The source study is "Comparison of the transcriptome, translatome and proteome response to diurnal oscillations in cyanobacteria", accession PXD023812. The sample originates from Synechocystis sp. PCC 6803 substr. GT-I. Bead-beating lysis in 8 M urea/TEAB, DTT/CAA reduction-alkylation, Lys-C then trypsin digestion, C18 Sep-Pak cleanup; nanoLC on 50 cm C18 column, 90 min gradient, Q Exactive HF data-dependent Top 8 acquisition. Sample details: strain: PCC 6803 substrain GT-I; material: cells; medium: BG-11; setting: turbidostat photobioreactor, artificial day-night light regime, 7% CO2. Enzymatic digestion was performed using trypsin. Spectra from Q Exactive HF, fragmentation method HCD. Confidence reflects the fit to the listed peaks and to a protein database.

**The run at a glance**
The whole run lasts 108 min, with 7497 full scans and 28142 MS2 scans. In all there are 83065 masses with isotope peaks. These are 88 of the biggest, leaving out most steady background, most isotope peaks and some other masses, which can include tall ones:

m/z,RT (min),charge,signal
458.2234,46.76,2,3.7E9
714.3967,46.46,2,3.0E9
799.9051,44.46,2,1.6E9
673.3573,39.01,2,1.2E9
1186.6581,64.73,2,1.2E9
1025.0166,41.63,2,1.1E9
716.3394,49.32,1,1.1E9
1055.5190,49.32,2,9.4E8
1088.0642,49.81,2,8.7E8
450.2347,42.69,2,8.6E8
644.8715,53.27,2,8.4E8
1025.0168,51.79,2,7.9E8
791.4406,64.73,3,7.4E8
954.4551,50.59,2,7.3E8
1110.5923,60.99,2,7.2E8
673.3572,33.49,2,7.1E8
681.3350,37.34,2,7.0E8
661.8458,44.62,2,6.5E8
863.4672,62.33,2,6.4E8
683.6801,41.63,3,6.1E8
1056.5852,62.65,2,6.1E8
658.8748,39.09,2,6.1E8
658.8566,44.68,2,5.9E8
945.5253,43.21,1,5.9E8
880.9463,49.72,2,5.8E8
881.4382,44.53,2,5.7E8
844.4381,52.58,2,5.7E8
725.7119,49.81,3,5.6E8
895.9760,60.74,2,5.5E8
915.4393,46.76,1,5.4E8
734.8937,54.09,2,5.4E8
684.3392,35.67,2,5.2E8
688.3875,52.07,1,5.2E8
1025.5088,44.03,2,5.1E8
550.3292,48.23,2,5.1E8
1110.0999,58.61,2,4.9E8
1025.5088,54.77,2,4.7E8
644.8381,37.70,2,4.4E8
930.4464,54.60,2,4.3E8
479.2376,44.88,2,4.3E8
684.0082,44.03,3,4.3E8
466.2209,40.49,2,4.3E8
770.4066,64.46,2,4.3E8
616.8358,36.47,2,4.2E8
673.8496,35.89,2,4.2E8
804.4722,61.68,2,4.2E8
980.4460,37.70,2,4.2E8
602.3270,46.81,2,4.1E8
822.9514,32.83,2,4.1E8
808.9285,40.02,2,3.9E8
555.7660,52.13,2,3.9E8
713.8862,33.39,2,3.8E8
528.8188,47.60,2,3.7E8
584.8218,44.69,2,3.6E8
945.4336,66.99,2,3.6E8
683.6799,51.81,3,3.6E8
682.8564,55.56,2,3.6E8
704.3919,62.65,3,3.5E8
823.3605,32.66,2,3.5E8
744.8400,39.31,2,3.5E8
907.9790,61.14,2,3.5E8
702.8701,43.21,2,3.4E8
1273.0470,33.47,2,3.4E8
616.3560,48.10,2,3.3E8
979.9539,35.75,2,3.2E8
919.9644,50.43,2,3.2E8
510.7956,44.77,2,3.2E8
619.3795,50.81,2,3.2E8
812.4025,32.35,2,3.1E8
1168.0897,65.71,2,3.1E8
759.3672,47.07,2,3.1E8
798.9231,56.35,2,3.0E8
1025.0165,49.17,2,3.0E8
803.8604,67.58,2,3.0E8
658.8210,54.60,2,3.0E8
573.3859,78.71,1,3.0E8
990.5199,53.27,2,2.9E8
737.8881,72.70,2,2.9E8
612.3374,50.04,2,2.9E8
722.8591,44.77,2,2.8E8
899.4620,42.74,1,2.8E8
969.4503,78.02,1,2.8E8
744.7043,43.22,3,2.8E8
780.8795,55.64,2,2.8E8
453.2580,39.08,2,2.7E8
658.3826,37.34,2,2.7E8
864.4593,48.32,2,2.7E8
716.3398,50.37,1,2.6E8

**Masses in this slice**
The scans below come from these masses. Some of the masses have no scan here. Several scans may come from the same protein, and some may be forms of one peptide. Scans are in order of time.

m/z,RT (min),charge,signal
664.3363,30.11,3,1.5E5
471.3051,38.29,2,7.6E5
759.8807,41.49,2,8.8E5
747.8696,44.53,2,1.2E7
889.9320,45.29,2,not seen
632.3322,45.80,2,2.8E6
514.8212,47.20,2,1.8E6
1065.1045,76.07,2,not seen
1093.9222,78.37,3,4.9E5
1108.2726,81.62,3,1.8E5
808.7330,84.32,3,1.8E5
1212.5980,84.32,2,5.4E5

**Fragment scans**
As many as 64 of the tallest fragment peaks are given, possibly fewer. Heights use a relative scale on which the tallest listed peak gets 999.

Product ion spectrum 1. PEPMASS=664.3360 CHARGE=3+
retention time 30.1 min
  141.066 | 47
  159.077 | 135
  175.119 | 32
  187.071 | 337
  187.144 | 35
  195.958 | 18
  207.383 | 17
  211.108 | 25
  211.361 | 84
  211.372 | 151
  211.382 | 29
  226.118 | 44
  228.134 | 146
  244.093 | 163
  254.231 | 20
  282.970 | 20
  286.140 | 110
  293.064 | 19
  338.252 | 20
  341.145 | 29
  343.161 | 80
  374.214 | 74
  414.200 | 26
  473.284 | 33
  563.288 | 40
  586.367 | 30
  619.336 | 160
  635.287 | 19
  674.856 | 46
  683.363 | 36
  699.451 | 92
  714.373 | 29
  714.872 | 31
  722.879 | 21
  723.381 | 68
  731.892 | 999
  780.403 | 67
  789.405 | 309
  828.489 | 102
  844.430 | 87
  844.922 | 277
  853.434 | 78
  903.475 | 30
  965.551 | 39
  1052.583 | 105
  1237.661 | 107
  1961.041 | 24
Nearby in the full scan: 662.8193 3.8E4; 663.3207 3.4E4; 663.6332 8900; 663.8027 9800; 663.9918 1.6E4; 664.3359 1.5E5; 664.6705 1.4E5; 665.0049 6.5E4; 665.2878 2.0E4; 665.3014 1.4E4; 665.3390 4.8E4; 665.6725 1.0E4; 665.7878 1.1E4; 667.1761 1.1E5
Putative IDs:
- GEVQDPQGQSHELLVQAR	confident
From: Slr0590 protein (slr0590, P74728)
Matched peaks: 175.119 = y1, 374.214 = y3, 473.284 = y4, 586.367 = y5, 699.451 = y6, 828.489 = y7, 965.551 = y8, 1052.583 = y9, 1237.661 = y11, 619.336 = y11²⁺, 683.363 = y12²⁺, 731.892 = y13²⁺, 789.405 = y14²⁺, 853.434 = y15²⁺, 187.071 = b2, 286.140 = b3, 414.200 = b4, 674.856 = y12-NH3²⁺, 723.381 = y13-NH3²⁺, 780.403 = y14-H2O²⁺, 844.430 = y15-H2O²⁺, 844.922 = y15-NH3²⁺, 159.077 = a2, 226.118 = internal PQ, 228.134 = internal VQ, 244.093 = internal QD, 341.145 = internal QDP, 343.161 = internal VQD, 635.287 = internal PQGQSH

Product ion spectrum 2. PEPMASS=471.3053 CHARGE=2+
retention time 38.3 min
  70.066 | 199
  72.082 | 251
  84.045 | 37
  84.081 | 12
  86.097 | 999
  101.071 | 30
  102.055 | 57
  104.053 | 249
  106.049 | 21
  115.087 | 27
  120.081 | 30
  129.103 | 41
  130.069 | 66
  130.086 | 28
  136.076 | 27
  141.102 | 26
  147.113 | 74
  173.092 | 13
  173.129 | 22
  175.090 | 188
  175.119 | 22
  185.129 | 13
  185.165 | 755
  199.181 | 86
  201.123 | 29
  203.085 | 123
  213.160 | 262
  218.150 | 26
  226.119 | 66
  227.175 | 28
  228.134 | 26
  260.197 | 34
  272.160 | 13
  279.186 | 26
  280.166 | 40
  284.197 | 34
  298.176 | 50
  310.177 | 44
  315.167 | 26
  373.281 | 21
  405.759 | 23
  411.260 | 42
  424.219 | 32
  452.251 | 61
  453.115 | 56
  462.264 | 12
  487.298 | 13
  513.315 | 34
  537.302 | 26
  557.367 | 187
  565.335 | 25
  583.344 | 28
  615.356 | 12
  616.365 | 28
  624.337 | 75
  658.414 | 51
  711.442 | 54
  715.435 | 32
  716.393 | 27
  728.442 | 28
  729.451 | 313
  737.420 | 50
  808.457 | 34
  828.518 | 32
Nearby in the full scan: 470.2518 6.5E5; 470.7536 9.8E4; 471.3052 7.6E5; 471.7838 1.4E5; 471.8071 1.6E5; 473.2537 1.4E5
Putative IDs:
- LVATPSLIK	confident
From: Adaptive-response sensory kinase SasA (sasA, Q55630)
Matched peaks: 147.113 = y1, 260.197 = y2, 373.281 = y3, 557.367 = y5, 279.186 = y5²⁺, 658.414 = y6, 729.451 = y7, 828.518 = y8, 213.160 = b2, 284.197 = b3, 129.103 = y1-H2O, 130.086 = y1-NH3, 711.442 = y7-H2O, 405.759 = y8-H2O²⁺, 185.165 = a2, 173.092 = internal AT, 173.129 = internal SL-CO, 199.181 = internal LI-CO, 201.123 = internal SL, 227.175 = internal LI, 272.160 = internal VAT, 280.166 = internal PSL-H2O, 298.176 = internal PSL, 411.260 = internal PSLI, 70.066 = immonium P, 72.082 = immonium V, 84.081 = immonium K-NH3, 86.097 = immonium L/I

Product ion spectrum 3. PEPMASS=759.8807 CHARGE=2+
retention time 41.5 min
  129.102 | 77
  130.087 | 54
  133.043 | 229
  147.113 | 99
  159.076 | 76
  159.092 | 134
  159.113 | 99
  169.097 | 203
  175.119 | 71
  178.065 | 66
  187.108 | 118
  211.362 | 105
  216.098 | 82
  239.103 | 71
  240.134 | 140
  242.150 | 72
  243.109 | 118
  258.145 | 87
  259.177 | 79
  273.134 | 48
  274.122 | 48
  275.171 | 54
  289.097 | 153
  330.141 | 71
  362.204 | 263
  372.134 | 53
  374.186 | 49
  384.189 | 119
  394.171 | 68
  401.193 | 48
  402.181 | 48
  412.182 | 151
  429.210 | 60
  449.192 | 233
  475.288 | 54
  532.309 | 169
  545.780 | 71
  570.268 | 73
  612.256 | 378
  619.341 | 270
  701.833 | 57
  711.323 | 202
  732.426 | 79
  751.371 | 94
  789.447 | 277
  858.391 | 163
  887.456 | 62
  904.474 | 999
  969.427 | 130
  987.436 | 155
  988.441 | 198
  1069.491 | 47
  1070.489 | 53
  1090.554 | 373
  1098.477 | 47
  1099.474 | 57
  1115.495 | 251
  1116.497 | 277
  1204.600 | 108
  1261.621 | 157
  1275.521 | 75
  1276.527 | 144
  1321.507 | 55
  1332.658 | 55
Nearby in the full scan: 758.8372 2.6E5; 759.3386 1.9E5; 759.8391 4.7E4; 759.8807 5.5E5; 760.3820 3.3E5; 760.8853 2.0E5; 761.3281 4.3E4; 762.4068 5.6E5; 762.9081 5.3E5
Putative IDs:
- VSAGNWN[Deamidated]GLSGLSQK	confident
From: Slr6110 protein (slr6110, Q6YRP4)
Matched peaks: 147.113 = y1, 275.171 = y2, 362.204 = y3, 475.288 = y4, 532.309 = y5, 619.341 = y6, 732.426 = y7, 789.447 = y8, 904.474 = y9, 1090.554 = y10, 545.780 = y10²⁺, 1204.600 = y11, 1261.621 = y12, 1332.658 = y13, 187.108 = b2, 258.145 = b3, 429.210 = b5, 129.102 = y1-H2O, 130.087 = y1-NH3, 701.833 = y14-NH3²⁺, 169.097 = b2-H2O, 240.134 = b3-H2O, 412.182 = b5-NH3, 159.113 = a2, 751.371 = p-NH3²⁺, 159.076 = internal SA, 216.098 = internal SQ, 243.109 = internal AGN, 330.141 = internal SAGN, 159.092 = immonium W

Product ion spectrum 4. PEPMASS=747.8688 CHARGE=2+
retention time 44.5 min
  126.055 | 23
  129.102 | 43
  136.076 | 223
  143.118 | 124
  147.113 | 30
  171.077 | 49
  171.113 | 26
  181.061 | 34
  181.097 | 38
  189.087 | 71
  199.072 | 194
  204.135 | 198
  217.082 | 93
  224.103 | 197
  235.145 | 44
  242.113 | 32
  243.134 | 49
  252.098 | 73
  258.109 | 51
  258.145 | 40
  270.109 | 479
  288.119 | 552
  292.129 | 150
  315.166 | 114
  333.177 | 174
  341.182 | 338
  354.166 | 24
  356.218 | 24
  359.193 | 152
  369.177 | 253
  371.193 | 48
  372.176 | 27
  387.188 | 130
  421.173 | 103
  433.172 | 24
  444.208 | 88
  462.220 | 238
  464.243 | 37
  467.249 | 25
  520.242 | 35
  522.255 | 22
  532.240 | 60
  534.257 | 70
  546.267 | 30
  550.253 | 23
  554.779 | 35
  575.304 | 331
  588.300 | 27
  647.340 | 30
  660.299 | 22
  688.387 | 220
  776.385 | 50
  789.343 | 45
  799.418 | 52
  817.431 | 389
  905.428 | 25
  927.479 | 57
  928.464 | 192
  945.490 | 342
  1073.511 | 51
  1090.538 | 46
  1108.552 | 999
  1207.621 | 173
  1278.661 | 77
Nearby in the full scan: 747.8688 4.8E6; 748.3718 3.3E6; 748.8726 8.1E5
Putative IDs:
- ESAVYQEILEEGK	confident
From: Slr5082 protein (slr5082, Q6ZEP8)
Matched peaks: 147.113 = y1, 204.135 = y2, 333.177 = y3, 462.220 = y4, 575.304 = y5, 688.387 = y6, 817.431 = y7, 945.490 = y8, 1108.552 = y9, 554.779 = y9²⁺, 1207.621 = y10, 1278.661 = y11, 217.082 = b2, 288.119 = b3, 387.188 = b4, 550.253 = b5, 129.102 = y1-H2O, 315.166 = y3-H2O, 444.208 = y4-H2O, 799.418 = y7-H2O, 927.479 = y8-H2O, 928.464 = y8-NH3, 464.243 = y8-H2O²⁺, 1090.538 = y9-H2O, 546.267 = y9-NH3²⁺, 199.072 = b2-H2O, 270.109 = b3-H2O, 369.177 = b4-H2O, 532.240 = b5-H2O, 660.299 = b6-H2O, 789.343 = b7-H2O, 189.087 = a2, 359.193 = a4, 522.255 = a5, 143.118 = internal AV-CO, 171.113 = internal AV, 243.134 = internal EI, 258.109 = internal QE, 258.145 = internal SAV, 292.129 = internal YQ, 354.166 = internal LEE-H2O, 356.218 = internal EIL, 371.193 = internal QEI, 372.176 = internal LEE, 421.173 = internal YQE, 520.242 = internal VYQE, 534.257 = internal YQEI, 136.076 = immonium Y

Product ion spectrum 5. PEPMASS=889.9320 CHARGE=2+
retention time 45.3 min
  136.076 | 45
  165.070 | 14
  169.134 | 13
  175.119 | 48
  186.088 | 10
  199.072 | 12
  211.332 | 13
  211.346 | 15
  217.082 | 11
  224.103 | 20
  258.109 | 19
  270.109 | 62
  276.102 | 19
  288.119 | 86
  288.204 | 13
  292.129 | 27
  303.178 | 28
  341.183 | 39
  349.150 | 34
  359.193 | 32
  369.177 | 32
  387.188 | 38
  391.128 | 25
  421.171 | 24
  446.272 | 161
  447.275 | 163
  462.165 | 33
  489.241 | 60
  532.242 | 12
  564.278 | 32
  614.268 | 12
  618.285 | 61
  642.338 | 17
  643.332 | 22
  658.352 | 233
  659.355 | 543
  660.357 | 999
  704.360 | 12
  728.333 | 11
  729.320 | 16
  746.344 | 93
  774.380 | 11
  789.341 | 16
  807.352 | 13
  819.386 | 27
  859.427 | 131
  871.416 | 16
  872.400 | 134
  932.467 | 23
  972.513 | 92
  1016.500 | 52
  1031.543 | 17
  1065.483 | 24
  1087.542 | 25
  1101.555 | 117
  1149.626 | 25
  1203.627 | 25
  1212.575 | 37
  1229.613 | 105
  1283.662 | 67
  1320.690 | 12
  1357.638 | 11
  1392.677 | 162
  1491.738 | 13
Putative IDs:
- ESAVYQEILQEGEQR	confident
From: a variant or close relative of Slr5082 protein (slr5082, Q6ZEP8)
Matched peaks: 175.119 = y1, 303.178 = y2, 489.241 = y4, 618.285 = y5, 746.344 = y6, 859.427 = y7, 972.513 = y8, 1101.555 = y9, 1229.613 = y10, 1392.677 = y11, 1491.738 = y12, 217.082 = b2, 288.119 = b3, 387.188 = b4, 807.352 = b7, 728.333 = y6-H2O, 729.320 = y6-NH3, 199.072 = b2-H2O, 270.109 = b3-H2O, 369.177 = b4-H2O, 532.242 = b5-H2O, 789.341 = b7-H2O, 1016.500 = b9-NH3, 359.193 = a4, 421.171 = internal YQE, 136.076 = immonium Y

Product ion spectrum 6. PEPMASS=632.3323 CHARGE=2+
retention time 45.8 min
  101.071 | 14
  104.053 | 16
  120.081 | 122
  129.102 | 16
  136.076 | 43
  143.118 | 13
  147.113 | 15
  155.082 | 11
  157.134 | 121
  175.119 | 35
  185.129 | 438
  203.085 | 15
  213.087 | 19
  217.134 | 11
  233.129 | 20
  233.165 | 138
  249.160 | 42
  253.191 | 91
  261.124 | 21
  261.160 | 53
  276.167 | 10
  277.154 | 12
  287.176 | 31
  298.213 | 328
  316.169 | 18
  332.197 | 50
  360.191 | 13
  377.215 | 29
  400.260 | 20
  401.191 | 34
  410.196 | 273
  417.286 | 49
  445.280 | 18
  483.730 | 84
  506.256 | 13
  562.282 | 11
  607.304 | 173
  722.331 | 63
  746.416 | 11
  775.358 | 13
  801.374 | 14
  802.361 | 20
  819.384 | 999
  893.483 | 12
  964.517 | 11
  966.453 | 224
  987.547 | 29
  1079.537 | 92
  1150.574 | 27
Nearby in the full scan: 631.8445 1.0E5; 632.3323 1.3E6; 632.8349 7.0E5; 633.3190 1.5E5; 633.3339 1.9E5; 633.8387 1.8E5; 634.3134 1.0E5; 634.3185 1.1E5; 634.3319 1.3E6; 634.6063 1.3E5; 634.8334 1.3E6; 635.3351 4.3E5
Putative IDs:
- LALFPDTETTR	confident
From: Sugar fermentation stimulation protein homolog (sfsA, P73664)
Matched peaks: 175.119 = y1, 276.167 = y2, 377.215 = y3, 506.256 = y4, 607.304 = y5, 722.331 = y6, 819.384 = y7, 410.196 = y7²⁺, 966.453 = y8, 483.730 = y8²⁺, 1079.537 = y9, 1150.574 = y10, 185.129 = b2, 298.213 = b3, 445.280 = b4, 360.191 = y3-NH3, 801.374 = y7-H2O, 802.361 = y7-NH3, 401.191 = y7-H2O²⁺, 157.134 = a2, 417.286 = a4, 213.087 = internal PD, 233.165 = internal LF-CO, 261.160 = internal LF, 332.197 = internal ALF, 120.081 = immonium F

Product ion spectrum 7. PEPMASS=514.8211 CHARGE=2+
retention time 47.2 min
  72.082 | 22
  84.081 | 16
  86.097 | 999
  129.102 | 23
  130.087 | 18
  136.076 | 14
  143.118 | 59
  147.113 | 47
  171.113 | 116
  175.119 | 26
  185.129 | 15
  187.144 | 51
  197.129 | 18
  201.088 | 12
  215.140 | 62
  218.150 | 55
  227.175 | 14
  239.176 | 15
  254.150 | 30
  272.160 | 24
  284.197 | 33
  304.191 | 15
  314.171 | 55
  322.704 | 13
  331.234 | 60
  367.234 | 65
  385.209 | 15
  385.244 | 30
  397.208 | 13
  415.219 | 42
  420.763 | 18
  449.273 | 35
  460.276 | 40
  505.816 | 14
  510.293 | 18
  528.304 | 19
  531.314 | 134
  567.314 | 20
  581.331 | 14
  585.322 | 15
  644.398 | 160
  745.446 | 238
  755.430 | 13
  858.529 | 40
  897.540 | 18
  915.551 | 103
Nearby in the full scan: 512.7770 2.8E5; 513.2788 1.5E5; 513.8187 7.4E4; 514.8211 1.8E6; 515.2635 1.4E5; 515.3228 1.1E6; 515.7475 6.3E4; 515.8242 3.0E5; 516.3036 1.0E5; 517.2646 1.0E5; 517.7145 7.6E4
Putative IDs:
- LGLTIAEIAK	confident
From: Slr5082 protein (slr5082, Q6ZEP8)
Matched peaks: 147.113 = y1, 218.150 = y2, 331.234 = y3, 460.276 = y4, 531.314 = y5, 644.398 = y6, 322.704 = y6²⁺, 745.446 = y7, 858.529 = y8, 915.551 = y9, 171.113 = b2, 284.197 = b3, 385.244 = b4, 129.102 = y1-H2O, 130.087 = y1-NH3, 420.763 = y8-H2O²⁺, 897.540 = y9-H2O, 449.273 = y9-H2O²⁺, 367.234 = b4-H2O, 143.118 = a2, 505.816 = p-H2O²⁺, 185.129 = internal IA, 187.144 = internal LT-CO, 197.129 = internal LT-H2O, 201.088 = internal AE, 215.140 = internal LT, 254.150 = internal GLT-H2O, 272.160 = internal GLT, 314.171 = internal IAE, 385.209 = internal AEIA, 415.219 = internal TIAE, 84.081 = immonium K-NH3, 86.097 = immonium L/I

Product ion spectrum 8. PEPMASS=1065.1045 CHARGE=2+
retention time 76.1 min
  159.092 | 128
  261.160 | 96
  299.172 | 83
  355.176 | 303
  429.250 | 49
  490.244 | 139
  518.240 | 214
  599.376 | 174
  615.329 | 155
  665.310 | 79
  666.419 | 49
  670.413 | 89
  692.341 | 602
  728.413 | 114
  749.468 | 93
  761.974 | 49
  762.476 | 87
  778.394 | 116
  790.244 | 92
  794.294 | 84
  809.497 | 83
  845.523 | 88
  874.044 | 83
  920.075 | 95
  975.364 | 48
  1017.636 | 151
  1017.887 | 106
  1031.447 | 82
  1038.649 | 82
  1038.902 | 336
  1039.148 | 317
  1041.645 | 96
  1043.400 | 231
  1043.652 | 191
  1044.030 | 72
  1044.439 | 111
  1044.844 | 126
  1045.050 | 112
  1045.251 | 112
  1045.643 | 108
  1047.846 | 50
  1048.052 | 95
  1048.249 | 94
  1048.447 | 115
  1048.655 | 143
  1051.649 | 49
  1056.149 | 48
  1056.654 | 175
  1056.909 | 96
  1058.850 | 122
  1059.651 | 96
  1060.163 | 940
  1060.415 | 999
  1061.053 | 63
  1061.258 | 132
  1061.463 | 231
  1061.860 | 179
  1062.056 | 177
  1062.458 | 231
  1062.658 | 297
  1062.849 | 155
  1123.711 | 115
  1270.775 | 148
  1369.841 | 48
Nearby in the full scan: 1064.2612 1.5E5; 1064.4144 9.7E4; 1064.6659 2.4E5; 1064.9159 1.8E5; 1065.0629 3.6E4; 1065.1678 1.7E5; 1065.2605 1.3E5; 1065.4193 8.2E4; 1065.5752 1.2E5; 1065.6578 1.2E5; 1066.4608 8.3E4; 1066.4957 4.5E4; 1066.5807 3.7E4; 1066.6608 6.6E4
Putative IDs:
- ANLMAATSVFGGILLAPELIK	fairly confident
From: Slr5082 protein (slr5082, Q6ZEP8)
Matched peaks: 599.376 = y5, 670.413 = y6, 1123.711 = y11, 1270.775 = y12, 1369.841 = y13, 299.172 = b3

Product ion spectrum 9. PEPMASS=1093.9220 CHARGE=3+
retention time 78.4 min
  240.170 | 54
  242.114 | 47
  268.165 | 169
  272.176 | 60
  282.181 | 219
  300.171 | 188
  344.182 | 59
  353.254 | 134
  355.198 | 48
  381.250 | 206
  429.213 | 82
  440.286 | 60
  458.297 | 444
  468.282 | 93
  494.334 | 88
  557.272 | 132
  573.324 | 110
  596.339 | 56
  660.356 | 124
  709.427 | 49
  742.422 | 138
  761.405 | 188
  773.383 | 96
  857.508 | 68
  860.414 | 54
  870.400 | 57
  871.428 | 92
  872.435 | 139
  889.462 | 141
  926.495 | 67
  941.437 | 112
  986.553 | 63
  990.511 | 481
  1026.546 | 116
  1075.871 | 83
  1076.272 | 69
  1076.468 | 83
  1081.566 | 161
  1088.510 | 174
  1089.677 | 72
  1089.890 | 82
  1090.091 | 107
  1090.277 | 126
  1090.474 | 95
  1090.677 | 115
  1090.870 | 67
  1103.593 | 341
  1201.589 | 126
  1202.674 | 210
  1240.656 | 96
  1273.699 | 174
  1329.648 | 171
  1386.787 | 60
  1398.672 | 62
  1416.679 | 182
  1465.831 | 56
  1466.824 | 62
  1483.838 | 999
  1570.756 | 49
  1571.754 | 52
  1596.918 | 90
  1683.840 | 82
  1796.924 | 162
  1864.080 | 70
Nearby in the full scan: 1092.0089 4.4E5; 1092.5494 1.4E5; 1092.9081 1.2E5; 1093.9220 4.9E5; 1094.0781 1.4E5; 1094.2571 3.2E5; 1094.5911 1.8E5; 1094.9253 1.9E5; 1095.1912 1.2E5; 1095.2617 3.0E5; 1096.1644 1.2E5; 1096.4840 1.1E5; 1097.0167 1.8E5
Putative IDs:
- LWEQPSEAFLQSPGLLPLAVLTQTSDPTLK	confident
From: a variant or close relative of Slr5082 protein (slr5082, Q6ZEP8)
Matched peaks: 458.297 = y4, 573.324 = y5, 660.356 = y6, 761.405 = y7, 889.462 = y8, 990.511 = y9, 1103.593 = y10, 1202.674 = y11, 1273.699 = y12, 1386.787 = y13, 1483.838 = y14, 742.422 = y14²⁺, 1596.918 = y15, 1864.080 = y18, 300.171 = b2, 429.213 = b3, 557.272 = b4, 870.400 = b7, 941.437 = b8, 1088.510 = b9, 1201.589 = b10, 1329.648 = b11, 1416.679 = b12, 1570.756 = b14, 1683.840 = b15, 1796.924 = b16, 440.286 = y4-H2O, 872.435 = y8-NH3, 1465.831 = y14-H2O, 1398.672 = b12-H2O, 272.176 = a2, 242.114 = internal SPG, 268.165 = internal PGL, 282.181 = internal PLA, 355.198 = internal SPGL, 381.250 = internal PGLL, 494.334 = internal PLAVL, 1466.824 = y14-H2O iso1, 1571.754 = b14 iso1

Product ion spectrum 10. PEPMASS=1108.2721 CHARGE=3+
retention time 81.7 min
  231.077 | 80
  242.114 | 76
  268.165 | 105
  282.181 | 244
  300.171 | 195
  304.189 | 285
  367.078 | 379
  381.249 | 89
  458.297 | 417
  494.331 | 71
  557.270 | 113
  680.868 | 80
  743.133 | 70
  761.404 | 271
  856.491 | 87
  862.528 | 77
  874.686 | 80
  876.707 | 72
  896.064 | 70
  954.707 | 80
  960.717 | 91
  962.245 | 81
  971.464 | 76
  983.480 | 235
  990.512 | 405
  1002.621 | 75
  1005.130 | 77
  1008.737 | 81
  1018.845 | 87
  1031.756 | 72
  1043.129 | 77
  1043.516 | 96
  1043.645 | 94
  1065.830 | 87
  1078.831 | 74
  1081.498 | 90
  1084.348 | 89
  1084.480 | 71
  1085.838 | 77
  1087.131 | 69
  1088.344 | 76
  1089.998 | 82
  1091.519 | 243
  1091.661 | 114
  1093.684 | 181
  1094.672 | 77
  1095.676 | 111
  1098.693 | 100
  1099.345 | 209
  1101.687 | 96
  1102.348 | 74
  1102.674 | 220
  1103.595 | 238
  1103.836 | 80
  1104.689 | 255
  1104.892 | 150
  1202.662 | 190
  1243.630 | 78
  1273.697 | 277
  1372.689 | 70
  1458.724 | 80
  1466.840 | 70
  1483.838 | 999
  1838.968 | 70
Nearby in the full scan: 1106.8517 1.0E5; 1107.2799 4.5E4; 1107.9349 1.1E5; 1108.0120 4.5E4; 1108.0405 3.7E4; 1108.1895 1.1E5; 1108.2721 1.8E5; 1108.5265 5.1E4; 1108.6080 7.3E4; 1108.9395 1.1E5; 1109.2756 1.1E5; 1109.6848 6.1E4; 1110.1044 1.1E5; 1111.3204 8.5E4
Putative IDs:
- LWEQPSEIFLQSPGLLPLAVLTQTSDPTLK at M+1	fairly confident
From: a variant or close relative of Slr5082 protein (slr5082, Q6ZEP8)
Matched peaks: 458.297 = y4, 761.404 = y7, 990.512 = y9, 1103.595 = y10, 1202.662 = y11, 1273.697 = y12, 1483.838 = y14, 300.171 = b2, 557.270 = b4, 983.480 = b8, 1243.630 = b10, 1458.724 = b12, 1838.968 = b16, 242.114 = internal SPG, 268.165 = internal PGL, 282.181 = internal PLA, 381.249 = internal PGLL, 494.331 = internal PLAVL

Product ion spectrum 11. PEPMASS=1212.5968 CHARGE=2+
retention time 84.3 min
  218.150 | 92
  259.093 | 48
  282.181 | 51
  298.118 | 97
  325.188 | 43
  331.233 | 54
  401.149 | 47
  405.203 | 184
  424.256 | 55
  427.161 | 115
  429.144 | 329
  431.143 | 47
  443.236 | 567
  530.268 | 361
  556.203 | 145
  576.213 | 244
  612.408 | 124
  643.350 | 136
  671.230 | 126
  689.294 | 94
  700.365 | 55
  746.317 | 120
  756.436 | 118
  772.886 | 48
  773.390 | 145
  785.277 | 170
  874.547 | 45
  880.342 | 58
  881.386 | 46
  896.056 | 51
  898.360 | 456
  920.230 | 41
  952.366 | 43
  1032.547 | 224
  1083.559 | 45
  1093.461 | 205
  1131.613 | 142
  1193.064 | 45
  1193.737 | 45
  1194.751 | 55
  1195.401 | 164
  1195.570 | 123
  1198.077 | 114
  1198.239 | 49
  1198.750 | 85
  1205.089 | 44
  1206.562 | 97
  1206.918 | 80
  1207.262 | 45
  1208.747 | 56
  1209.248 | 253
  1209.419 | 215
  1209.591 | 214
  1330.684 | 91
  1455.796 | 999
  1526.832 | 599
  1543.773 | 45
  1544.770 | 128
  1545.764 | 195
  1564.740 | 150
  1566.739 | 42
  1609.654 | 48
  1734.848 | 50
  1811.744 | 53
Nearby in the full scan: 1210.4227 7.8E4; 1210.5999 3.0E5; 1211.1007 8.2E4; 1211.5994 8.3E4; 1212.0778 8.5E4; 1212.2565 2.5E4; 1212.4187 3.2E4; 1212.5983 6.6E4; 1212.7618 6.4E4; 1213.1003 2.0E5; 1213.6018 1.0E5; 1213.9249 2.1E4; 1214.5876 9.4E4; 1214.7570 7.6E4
Putative IDs:
- [Gln->pyro-Glu]-QWEEDNIAPQVVFEILSPGNR	confident
From: Sll1461 protein (sll1461, P73439)
Matched peaks: 443.236 = y4, 530.268 = y5, 643.350 = y6, 756.436 = y7, 1032.547 = y9, 1131.613 = y10, 1455.796 = y13, 1526.832 = y14, 298.118 = b2, 427.161 = b3, 556.203 = b4, 671.230 = b5, 785.277 = b6, 898.360 = b7, 880.342 = b7-H2O, 952.366 = b8-NH3, 259.093 = internal EE, 282.181 = internal IAP, 325.188 = internal PQV, 424.256 = internal PQVV, 700.365 = internal PQVVFE

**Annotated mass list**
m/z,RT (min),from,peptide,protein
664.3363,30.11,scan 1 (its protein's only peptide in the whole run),GEVQDPQGQSHELLVQAR,Slr0590 protein (P74728) (rests on one peptide)
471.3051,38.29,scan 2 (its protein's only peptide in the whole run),LVATPSLIK,sasA (rests on one peptide)
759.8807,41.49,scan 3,VSAGNWN[Deamidated]GLSGLSQK,Slr6110 protein (Q6YRP4)
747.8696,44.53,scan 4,ESAVYQEILEEGK,Slr5082 protein (Q6ZEP8)
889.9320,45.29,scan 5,ESAVYQEILQEGEQR,a variant or close relative of Slr5082 protein (Q6ZEP8)
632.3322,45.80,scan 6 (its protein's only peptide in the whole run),LALFPDTETTR,sfsA (rests on one peptide)
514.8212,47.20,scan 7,LGLTIAEIAK,Slr5082 protein (Q6ZEP8)
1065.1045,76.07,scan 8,ANLMAATSVFGGILLAPELIK,Slr5082 protein (Q6ZEP8)
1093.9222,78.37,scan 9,LWEQPSEAFLQSPGLLPLAVLTQTSDPTLK,a variant or close relative of Slr5082 protein (Q6ZEP8)
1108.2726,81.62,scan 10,LWEQPSEIFLQSPGLLPLAVLTQTSDPTLK at M+1,a variant or close relative of Slr5082 protein (Q6ZEP8)
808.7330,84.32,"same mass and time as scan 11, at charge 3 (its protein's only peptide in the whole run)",[Gln->pyro-Glu]-QWEEDNIAPQVVFEILSPGNR,Sll1461 protein (P73439) (rests on one peptide)
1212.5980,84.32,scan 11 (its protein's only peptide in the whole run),[Gln->pyro-Glu]-QWEEDNIAPQVVFEILSPGNR,Sll1461 protein (P73439) (rests on one peptide)

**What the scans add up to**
- Scans 4, 5, 7, 8, 9 and 10: 6 peptides of Slr5082 protein (slr5082, Q6ZEP8) or of its close relatives.